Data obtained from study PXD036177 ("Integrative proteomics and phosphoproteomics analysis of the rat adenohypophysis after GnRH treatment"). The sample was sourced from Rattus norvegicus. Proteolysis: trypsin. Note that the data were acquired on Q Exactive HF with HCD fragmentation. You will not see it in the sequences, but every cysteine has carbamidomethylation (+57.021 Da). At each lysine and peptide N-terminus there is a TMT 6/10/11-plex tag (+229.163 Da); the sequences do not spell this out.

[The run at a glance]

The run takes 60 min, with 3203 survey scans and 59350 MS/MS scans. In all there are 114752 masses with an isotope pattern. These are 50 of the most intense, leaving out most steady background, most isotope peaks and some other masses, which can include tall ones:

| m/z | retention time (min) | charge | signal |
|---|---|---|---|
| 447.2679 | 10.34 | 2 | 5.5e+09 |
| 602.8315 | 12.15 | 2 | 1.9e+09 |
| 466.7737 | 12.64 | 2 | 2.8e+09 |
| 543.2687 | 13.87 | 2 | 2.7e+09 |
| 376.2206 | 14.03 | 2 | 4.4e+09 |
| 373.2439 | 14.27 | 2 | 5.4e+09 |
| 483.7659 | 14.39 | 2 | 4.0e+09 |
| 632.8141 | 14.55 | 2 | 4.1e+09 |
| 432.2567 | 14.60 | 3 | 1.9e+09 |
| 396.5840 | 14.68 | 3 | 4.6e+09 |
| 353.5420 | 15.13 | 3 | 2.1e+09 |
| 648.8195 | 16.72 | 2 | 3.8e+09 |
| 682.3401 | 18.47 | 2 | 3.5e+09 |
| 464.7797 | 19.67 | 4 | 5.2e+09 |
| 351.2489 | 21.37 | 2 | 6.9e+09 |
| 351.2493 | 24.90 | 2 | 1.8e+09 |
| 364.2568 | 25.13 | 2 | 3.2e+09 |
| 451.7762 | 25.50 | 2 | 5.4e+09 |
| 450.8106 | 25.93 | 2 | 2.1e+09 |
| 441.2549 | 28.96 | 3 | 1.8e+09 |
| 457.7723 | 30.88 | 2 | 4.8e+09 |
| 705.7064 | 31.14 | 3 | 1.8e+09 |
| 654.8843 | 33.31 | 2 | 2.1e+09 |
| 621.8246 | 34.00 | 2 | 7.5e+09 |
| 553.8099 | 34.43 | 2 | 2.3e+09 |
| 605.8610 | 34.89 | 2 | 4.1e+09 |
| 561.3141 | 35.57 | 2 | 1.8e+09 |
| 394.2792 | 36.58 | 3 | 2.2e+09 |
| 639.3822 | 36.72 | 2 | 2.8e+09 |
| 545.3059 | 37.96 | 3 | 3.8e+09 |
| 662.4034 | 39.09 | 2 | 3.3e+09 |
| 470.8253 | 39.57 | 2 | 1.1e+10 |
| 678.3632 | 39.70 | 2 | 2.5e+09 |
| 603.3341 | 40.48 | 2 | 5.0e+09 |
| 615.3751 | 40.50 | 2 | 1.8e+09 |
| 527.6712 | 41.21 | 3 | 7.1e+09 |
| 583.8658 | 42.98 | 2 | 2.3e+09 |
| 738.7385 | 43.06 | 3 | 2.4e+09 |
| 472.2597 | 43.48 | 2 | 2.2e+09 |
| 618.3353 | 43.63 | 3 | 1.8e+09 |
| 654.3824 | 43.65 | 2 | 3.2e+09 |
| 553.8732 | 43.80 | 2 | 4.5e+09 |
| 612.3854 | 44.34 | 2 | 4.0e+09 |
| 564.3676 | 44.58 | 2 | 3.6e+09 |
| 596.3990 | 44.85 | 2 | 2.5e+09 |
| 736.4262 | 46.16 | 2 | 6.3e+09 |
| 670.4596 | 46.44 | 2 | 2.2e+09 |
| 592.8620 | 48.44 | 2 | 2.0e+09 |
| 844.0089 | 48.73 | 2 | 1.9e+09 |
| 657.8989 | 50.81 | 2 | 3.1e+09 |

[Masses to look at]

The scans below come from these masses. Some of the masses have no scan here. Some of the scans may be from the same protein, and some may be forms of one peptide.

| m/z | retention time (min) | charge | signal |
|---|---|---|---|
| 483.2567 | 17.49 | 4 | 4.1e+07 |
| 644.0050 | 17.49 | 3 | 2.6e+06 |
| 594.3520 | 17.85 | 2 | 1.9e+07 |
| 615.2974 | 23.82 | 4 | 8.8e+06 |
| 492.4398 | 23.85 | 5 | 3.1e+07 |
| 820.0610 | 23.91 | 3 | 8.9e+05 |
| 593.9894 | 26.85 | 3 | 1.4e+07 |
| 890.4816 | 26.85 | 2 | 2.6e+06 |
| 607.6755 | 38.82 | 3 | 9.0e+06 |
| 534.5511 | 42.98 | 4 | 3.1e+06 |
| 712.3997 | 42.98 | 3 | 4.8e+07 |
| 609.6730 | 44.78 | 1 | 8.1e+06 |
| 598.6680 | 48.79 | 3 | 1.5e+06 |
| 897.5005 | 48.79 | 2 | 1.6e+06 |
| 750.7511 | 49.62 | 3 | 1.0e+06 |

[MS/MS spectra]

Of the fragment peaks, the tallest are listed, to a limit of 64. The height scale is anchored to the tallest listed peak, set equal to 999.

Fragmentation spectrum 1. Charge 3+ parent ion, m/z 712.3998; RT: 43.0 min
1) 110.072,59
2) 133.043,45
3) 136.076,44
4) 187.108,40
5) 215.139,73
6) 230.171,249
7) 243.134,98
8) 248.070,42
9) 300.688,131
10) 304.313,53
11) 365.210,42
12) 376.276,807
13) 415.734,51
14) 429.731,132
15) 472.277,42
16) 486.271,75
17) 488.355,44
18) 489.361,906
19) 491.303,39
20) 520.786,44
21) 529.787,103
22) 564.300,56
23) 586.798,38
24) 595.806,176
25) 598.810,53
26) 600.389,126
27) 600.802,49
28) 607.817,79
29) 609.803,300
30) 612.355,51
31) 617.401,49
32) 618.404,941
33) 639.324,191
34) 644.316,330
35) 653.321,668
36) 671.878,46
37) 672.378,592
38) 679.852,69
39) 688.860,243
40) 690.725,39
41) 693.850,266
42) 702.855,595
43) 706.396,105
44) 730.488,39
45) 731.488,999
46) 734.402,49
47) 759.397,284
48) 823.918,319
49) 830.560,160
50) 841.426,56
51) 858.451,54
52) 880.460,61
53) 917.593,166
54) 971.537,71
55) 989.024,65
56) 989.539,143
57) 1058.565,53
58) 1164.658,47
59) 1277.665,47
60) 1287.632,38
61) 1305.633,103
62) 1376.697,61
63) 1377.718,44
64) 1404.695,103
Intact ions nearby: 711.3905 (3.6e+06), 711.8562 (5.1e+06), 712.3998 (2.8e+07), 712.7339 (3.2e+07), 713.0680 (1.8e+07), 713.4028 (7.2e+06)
Interpreted peaks: 376.276 -> y1 +K; 489.361 -> y2 +L; 618.404 -> y3 +E; 731.488 -> y4 +L; 830.560 -> y5 +V; 917.593 -> y6 +S; 1164.658 -> y8 +SC; 300.688 -> b3(2+) +VRD; 365.210 -> b4(2+) +E; 858.451 -> b5 +E; 429.731 -> b5(2+); 971.537 -> b6 +L; 486.271 -> b6(2+); 1058.565 -> b7 +S; 529.787 -> b7(2+); 609.803 -> b8(2+) +C; 1305.633 -> b9 +S; 653.321 -> b9(2+); 1404.695 -> b10 +V; 702.855 -> b10(2+); 759.397 -> b11(2+) +L; 823.918 -> b12(2+) +E; 880.460 -> b13(2+) +L; 600.389 -> y3-H2O; 841.426 -> b5-NH3; 520.786 -> b7-H2O(2+); 600.802 -> b8-H2O(2+); 1287.632 -> b9-H2O; 644.316 -> b9-H2O(2+); 693.850 -> b10-H2O(2+); 706.396 -> precursor-H2O(3+); 187.108 -> internal-SV; 215.139 -> internal-EL-CO; 243.134 -> internal-EL; 248.070 -> internal-SC; 133.043 -> immonium C(cam); 230.171 -> tag ion
What it could be:
* VRDEELSCSVLELK - confident
Source protein: Serine protease inhibitor A3L (Serpina3l, P05544) (or a close relative)

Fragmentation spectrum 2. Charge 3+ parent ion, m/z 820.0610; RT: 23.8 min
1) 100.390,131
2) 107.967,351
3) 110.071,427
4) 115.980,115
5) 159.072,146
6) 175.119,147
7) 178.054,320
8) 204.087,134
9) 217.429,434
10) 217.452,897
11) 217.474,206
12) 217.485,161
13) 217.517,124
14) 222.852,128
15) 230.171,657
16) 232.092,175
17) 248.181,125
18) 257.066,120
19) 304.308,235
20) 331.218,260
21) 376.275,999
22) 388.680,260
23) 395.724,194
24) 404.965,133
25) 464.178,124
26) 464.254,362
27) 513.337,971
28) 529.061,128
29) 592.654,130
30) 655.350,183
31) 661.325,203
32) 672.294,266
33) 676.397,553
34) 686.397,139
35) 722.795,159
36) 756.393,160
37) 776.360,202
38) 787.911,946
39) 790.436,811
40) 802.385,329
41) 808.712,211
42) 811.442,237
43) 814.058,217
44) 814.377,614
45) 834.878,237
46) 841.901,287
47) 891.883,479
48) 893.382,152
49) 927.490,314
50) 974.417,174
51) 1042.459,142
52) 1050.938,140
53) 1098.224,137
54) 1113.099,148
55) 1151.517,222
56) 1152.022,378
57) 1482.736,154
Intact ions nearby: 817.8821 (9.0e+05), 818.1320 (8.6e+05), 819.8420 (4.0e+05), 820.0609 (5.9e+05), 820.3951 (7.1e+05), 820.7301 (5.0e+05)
Interpreted peaks: 376.275 -> y1 +K; 513.337 -> y2 +H; 676.397 -> y3 +Y; 790.436 -> y4 +N; 395.724 -> y4(2+); 927.490 -> y5 +H; 464.254 -> y5(2+); 841.901 -> y12(2+); 661.325 -> b3 +CRD; 776.360 -> b4 +D; 388.680 -> b4(2+); 672.294 -> b9(2+); 834.878 -> b12(2+) +TSH; 891.883 -> b13(2+) +N; 814.058 -> precursor-H2O(3+); 814.377 -> precursor-NH3(3+); 110.071 -> immonium H; 230.171 -> tag ion
What it could be:
* CRDDSFFGETSHNYHK - confident
Source protein: Matrin-3 (Matr3, P43244)

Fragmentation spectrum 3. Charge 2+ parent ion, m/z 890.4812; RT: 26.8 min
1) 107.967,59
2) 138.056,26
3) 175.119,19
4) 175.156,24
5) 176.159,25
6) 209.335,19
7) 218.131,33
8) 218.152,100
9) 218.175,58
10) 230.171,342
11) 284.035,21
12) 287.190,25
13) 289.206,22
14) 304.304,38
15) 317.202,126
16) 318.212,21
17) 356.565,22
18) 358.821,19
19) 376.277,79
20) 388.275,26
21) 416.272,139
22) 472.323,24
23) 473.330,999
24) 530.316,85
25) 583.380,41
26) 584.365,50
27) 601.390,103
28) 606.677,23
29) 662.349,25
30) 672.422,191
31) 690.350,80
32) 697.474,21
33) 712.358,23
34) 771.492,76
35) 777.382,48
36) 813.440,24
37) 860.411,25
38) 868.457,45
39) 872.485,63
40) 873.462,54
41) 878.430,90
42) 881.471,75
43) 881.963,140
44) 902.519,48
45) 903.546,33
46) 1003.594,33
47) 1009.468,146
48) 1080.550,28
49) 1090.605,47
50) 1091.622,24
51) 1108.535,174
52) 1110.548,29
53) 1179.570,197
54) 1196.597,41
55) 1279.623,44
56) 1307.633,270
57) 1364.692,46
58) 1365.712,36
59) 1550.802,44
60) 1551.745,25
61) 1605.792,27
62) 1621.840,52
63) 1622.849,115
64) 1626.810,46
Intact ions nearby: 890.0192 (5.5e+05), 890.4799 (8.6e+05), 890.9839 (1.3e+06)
Interpreted peaks: 376.277 -> y1 +K; 473.330 -> y2 +P; 601.390 -> y3 +Q; 672.422 -> y4 +A; 771.492 -> y5 +V; 1003.594 -> y7 +TM; 1090.605 -> y8 +S; 1364.692 -> y10 +NC; 317.202 -> b1 +S; 416.272 -> b2 +V; 530.316 -> b3 +N; 690.350 -> b4 +C; 777.382 -> b5 +S; 878.430 -> b6 +T; 1009.468 -> b7 +M; 1108.535 -> b8 +V; 1179.570 -> b9 +A; 1307.633 -> b10 +Q; 583.380 -> y3-H2O; 584.365 -> y3-NH3; 860.411 -> b6-H2O; 289.206 -> a1; 388.275 -> a2; 662.349 -> a4; 881.471 -> precursor-H2O(2+); 881.963 -> precursor-NH3(2+); 230.171 -> tag ion
What it could be:
* SVNCSTMVAQPK - confident
Source protein: Septin (Septin7, A2VCW8)

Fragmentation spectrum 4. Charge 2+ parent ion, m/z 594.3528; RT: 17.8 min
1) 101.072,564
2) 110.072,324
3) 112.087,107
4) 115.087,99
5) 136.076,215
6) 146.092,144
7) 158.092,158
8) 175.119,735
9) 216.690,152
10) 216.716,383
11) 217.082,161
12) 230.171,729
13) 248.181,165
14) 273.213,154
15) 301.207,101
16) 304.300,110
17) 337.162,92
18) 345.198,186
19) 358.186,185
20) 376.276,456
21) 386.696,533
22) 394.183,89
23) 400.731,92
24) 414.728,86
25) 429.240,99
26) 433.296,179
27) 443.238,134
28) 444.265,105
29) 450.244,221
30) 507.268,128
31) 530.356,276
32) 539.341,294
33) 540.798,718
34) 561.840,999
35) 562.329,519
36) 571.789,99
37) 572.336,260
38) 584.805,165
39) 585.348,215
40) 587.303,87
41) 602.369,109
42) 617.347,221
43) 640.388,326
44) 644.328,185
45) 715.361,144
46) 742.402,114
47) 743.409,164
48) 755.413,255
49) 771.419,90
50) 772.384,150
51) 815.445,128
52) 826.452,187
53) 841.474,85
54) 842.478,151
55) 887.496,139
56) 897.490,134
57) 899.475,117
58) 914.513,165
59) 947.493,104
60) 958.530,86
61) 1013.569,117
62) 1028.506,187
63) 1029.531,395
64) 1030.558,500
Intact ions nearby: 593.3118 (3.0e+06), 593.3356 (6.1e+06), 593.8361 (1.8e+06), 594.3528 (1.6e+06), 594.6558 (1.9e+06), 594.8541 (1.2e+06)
Interpreted peaks: 175.119 -> y1 +R; 887.496 -> y8; 301.207 -> b1 +A; 617.347 -> b4 +TNT; 815.445 -> b6 +PT; 914.513 -> b7 +V; 1013.569 -> b8 +V; 158.092 -> y1-NH3; 897.490 -> b7-NH3; 273.213 -> a1; 585.348 -> precursor-H2O(2+); 112.087 -> immonium R-NH3; 230.171 -> tag ion
What it could be:
* ATNTPTVVR - confident
Source protein: Host cell factor 1 (Hcfc1, D3ZN95)

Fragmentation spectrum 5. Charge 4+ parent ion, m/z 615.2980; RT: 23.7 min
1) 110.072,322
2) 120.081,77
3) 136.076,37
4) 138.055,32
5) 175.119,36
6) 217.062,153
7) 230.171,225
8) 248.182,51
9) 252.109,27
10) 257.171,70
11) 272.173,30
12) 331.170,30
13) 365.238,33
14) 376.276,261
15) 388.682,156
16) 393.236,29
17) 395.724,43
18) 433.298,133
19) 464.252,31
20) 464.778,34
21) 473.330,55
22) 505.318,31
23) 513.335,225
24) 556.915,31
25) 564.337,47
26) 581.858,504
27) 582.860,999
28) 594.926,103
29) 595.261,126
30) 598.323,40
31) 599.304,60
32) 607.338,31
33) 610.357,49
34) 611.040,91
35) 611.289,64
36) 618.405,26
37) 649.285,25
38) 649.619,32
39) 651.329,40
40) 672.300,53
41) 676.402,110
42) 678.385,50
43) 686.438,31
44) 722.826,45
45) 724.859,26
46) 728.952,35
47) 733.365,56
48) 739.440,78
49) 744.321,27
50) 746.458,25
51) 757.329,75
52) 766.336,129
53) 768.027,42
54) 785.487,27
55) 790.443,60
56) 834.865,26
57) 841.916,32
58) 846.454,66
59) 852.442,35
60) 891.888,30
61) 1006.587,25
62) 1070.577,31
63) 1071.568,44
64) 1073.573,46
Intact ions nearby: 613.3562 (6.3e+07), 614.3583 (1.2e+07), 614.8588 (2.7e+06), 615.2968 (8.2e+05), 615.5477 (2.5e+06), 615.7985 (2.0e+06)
Same neutral mass as scan 2, in a different charge state and at about the same time. Recurring here: scan 2's b13(2+), y1, y2, y3, y4, y4(2+), y5(2+) and y12(2+).
Interpreted peaks: 376.276 -> y1 +K; 513.335 -> y2 +H; 257.171 -> y2(2+); 676.402 -> y3 +Y; 790.443 -> y4 +N; 395.724 -> y4(2+); 464.252 -> y5(2+) +H; 651.329 -> y9(2+); 724.859 -> y10(2+) +F; 841.916 -> y12(2+) +SF; 331.170 -> b3(2+) +CRD; 388.682 -> b4(2+) +D; 672.300 -> b9(2+); 722.826 -> b10(2+) +T; 766.336 -> b11(2+) +S; 834.865 -> b12(2+) +H; 556.915 -> b12(3+); 891.888 -> b13(2+) +N; 594.926 -> b13(3+); 649.285 -> b14(3+) +Y; 757.329 -> b11-H2O(2+); 611.040 -> precursor-NH3(4+); 110.072 -> immonium H; 120.081 -> immonium F; 136.076 -> immonium Y; 230.171 -> tag ion; 595.261 -> b13(3+) iso1; 611.289 -> precursor-NH3(4+) iso1; 649.619 -> b14(3+) iso1
What it could be:
* CRDDSFFGETSHNYHK - confident
Source protein: Matrin-3 (Matr3, P43244)

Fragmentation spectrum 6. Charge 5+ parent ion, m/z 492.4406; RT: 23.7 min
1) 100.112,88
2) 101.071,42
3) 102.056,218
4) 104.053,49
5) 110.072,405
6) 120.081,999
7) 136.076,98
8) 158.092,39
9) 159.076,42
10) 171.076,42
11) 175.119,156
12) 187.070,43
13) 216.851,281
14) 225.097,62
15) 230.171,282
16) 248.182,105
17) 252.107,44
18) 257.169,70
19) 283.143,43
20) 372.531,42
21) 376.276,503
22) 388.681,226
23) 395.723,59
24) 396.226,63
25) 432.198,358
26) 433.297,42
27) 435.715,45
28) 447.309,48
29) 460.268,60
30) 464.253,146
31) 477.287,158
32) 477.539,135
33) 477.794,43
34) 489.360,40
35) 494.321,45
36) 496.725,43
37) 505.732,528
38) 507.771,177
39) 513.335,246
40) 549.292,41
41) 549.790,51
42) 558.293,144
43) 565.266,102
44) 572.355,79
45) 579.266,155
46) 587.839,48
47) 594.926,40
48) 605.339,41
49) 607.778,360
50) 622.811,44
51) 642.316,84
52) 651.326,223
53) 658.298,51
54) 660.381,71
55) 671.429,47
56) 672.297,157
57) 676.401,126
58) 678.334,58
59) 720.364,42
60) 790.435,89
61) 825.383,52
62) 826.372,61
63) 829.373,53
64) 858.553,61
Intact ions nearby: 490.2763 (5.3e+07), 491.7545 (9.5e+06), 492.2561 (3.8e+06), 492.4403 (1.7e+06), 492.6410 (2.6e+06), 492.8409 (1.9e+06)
The same neutral mass as scan 5, at another charge and at about the same time. The peaks in common include that scan's y1, y2, y2(2+), y3, y4, y4(2+), y5(2+) and y9(2+).
Interpreted peaks: 376.276 -> y1 +K; 513.335 -> y2 +H; 257.169 -> y2(2+); 676.401 -> y3 +Y; 790.435 -> y4 +N; 395.723 -> y4(2+); 464.253 -> y5(2+) +H; 507.771 -> y6(2+) +S; 558.293 -> y7(2+) +T; 372.531 -> y7(3+); 622.811 -> y8(2+) +E; 651.326 -> y9(2+) +G; 388.681 -> b4(2+); 432.198 -> b5(2+) +S; 505.732 -> b6(2+) +F; 579.266 -> b7(2+) +F; 607.778 -> b8(2+) +G; 672.297 -> b9(2+) +E; 594.926 -> b13(3+); 549.292 -> y7-H2O(2+); 642.316 -> y9-H2O(2+); 496.725 -> b6-H2O(2+); 159.076 -> internal-GE-CO; 187.070 -> internal-GE; 225.097 -> internal-SH; 252.107 -> internal-HN; 102.056 -> immonium E; 110.072 -> immonium H; 120.081 -> immonium F; 136.076 -> immonium Y; 230.171 -> tag ion; 549.790 -> y7-H2O(2+) iso1
What it could be:
* CRDDSFFGETSHNYHK - confident
Source protein: Matrin-3 (Matr3, P43244)

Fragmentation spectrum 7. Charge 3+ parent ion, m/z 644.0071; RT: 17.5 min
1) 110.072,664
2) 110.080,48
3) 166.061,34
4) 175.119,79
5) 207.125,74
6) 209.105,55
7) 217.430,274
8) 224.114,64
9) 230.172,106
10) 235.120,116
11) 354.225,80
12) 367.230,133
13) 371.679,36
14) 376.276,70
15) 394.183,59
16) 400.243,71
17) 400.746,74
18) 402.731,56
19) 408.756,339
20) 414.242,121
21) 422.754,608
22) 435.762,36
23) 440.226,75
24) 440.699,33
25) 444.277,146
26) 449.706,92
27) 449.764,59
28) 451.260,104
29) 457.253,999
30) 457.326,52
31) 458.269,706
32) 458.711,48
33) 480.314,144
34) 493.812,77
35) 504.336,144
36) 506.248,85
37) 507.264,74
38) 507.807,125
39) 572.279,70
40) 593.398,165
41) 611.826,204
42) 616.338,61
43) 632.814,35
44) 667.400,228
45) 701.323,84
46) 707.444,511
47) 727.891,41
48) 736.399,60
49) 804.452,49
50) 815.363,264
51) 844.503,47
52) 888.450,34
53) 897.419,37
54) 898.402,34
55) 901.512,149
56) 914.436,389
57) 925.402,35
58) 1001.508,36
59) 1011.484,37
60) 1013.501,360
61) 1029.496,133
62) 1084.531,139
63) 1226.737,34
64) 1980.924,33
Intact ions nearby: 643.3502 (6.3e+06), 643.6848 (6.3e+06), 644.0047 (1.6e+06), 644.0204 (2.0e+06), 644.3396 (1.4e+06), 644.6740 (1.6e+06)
Interpreted peaks: 376.276 -> y1 +K; 504.336 -> y2 +Q; 667.400 -> y3 +Y; 804.452 -> y4 +H; 402.731 -> y4(2+); 901.512 -> y5 +P; 451.260 -> y5(2+); 507.807 -> y6(2+) +L; 371.679 -> b4(2+); 458.711 -> b6(2+) +SS; 1029.496 -> b7 +L; 898.402 -> b6-H2O; 449.706 -> b6-H2O(2+); 1011.484 -> b7-H2O; 506.248 -> b7-H2O(2+); 1001.508 -> a7; 110.072 -> immonium H; 230.172 -> tag ion
What it could be:
* NTHCSSLPHYQK - confident
Source protein: Matrin-3 (Matr3, P43244)
Likely also present: HIINHAVVNEDPNAR [z=3] - 175.119 -> y1; 457.253 -> y4; 480.314 -> b2; 572.279 -> y5; 593.398 -> b3; 701.323 -> y6; 707.444 -> b4; 815.363 -> y7; 844.503 -> b5; 914.436 -> y8; 1013.501 -> y9

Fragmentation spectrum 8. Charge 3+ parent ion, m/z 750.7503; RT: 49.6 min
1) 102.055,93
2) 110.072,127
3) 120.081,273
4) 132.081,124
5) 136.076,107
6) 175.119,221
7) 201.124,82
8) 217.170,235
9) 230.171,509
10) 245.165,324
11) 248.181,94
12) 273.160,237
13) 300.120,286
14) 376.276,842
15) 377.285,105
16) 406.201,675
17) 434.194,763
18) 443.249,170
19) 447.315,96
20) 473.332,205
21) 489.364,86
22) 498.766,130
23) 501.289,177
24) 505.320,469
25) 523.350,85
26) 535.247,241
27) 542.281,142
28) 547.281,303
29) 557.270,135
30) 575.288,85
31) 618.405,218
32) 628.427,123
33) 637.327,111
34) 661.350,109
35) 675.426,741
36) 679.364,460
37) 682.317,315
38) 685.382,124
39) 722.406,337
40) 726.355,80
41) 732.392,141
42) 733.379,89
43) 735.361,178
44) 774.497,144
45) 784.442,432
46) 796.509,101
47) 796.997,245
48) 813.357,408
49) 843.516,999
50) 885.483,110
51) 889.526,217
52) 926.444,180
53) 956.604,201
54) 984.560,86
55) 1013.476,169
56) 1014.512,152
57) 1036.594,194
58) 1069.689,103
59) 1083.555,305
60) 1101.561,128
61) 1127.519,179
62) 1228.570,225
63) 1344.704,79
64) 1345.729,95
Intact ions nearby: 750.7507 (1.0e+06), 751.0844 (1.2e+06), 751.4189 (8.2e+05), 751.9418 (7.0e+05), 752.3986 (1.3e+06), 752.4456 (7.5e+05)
Interpreted peaks: 376.276 -> y1 +K; 505.320 -> y2 +E; 618.405 -> y3 +L; 675.426 -> y4 +G; 774.497 -> y5 +V; 889.526 -> y6 +D; 1036.594 -> y7 +F; 501.289 -> b3 +AEA; 685.382 -> b5 +PS; 784.442 -> b6 +V; 885.483 -> b7 +T; 1014.512 -> b8 +E; 1101.561 -> b9 +S; 1083.555 -> b9-H2O; 102.055 -> immonium E; 120.081 -> immonium F; 230.171 -> tag ion
What it could be:
* AEAPSVTESIFDVGLEK - confident
Source protein: Synaptotagmin-like protein 2 (Sytl2, A0A8I6AM63)

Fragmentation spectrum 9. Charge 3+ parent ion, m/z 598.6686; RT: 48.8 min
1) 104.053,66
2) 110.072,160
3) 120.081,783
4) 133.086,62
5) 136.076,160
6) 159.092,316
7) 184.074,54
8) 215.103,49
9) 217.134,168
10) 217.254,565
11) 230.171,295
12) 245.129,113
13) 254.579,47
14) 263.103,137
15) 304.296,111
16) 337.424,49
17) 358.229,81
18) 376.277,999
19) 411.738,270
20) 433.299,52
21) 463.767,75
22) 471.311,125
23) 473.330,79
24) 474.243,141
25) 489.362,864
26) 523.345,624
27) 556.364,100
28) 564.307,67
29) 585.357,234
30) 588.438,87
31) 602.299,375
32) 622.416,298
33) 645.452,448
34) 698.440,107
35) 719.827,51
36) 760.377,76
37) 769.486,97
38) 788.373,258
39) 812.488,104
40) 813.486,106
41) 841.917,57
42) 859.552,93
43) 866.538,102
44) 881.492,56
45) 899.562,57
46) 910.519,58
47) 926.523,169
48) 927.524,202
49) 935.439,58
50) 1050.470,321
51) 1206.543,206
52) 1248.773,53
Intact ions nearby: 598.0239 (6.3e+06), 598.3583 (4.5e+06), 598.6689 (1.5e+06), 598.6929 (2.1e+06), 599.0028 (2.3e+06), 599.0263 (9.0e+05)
Interpreted peaks: 376.277 -> y1 +K; 489.362 -> y2 +I; 588.438 -> y3 +V; 645.452 -> y4 +G; 859.552 -> y6 +DV; 474.243 -> b2 +EN[+0.9840]; 602.299 -> b3 +Q; 788.373 -> b4 +W; 935.439 -> b5 +F; 1050.470 -> b6 +D; 1206.543 -> b8 +VG; 215.103 -> internal-DV; 263.103 -> internal-FD; 120.081 -> immonium F; 159.092 -> immonium W; 230.171 -> tag ion
What it could be:
* EN[+0.9840]QWFDVGVIK - confident
Source protein: Host cell factor 1 (Hcfc1, D3ZN95)

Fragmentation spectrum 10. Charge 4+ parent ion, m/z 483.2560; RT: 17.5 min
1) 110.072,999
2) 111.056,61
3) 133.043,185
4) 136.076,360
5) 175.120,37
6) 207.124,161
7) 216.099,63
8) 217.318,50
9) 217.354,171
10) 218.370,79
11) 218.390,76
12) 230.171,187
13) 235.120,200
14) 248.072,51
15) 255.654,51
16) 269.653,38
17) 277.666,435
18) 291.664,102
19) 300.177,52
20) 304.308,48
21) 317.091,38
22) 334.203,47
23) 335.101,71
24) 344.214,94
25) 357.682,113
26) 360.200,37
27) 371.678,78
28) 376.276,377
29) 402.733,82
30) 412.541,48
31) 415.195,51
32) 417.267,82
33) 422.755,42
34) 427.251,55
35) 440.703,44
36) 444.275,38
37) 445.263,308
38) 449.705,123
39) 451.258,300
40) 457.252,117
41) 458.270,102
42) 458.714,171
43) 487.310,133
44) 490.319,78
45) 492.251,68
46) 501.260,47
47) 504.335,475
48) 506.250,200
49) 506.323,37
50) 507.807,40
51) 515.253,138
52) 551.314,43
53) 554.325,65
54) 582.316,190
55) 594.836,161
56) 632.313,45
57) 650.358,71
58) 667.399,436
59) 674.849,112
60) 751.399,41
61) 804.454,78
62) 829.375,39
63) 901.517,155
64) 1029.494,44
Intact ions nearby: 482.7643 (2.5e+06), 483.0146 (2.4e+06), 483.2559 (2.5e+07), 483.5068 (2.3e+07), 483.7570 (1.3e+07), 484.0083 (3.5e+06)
Same neutral mass as scan 7, at another charge and at about the same time. Recurring here: scan 7's y1, y2, y3, y4, y4(2+), y5, y5(2+) and y6(2+).
Interpreted peaks: 376.276 -> y1 +K; 504.335 -> y2 +Q; 667.399 -> y3 +Y; 334.203 -> y3(2+); 804.454 -> y4 +H; 402.733 -> y4(2+); 901.517 -> y5 +P; 451.258 -> y5(2+); 507.807 -> y6(2+) +L; 551.314 -> y7(2+) +S; 594.836 -> y8(2+) +S; 674.849 -> y9(2+) +C; 344.214 -> b1 +N; 445.263 -> b2 +T; 582.316 -> b3 +H; 291.664 -> b3(2+); 371.678 -> b4(2+) +C; 829.375 -> b5 +S; 415.195 -> b5(2+); 458.714 -> b6(2+) +S; 1029.494 -> b7 +L; 515.253 -> b7(2+); 632.313 -> b9(2+) +PH; 487.310 -> y2-NH3; 427.251 -> b2-H2O; 449.705 -> b6-H2O(2+); 506.250 -> b7-H2O(2+); 417.267 -> a2; 554.325 -> a3; 207.124 -> internal-PH-CO; 235.120 -> internal-PH; 248.072 -> internal-CS; 317.091 -> internal-CSS-H2O; 335.101 -> internal-CSS; 110.072 -> immonium H; 133.043 -> immonium C(cam); 136.076 -> immonium Y; 230.171 -> tag ion
What it could be:
* NTHCSSLPHYQK - confident
Source protein: Matrin-3 (Matr3, P43244)

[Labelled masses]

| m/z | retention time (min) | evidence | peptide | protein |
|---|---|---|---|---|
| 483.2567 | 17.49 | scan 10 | NTHCSSLPHYQK | Matr3 |
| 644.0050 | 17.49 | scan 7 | NTHCSSLPHYQK | Matr3 |
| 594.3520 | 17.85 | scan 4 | ATNTPTVVR | Hcfc1 |
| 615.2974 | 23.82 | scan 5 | CRDDSFFGETSHNYHK | Matr3 |
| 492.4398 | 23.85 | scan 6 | CRDDSFFGETSHNYHK | Matr3 |
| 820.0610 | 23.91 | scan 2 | CRDDSFFGETSHNYHK | Matr3 |
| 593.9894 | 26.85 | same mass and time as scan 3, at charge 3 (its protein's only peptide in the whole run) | SVNCSTMVAQPK | Septin7 (rests on one peptide) |
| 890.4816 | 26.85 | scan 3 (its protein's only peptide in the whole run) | SVNCSTMVAQPK | Septin7 (rests on one peptide) |
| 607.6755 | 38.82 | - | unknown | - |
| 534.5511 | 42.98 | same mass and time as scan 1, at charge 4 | VRDEELSCSVLELK | Serpina3l (or a close relative) |
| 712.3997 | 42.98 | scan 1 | VRDEELSCSVLELK | Serpina3l (or a close relative) |
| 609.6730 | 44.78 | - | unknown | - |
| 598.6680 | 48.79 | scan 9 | EN[+0.9840]QWFDVGVIK | Hcfc1 |
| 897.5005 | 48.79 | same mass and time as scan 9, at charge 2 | EN[+0.9840]QWFDVGVIK | Hcfc1 |
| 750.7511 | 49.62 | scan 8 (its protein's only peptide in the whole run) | AEAPSVTESIFDVGLEK | Sytl2 (rests on one peptide) |

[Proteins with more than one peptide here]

- Scans 2, 5, 6, 7 and 10: 2 peptides of Matrin-3 (Matr3, P43244). These scans cover residues 230-245 and 816-827 of its 845 residues.
- Scans 4 and 9: 2 peptides of Host cell factor 1 (Hcfc1, D3ZN95). These scans cover residues 1138-1146 and 1820-1830 of its 2034 residues.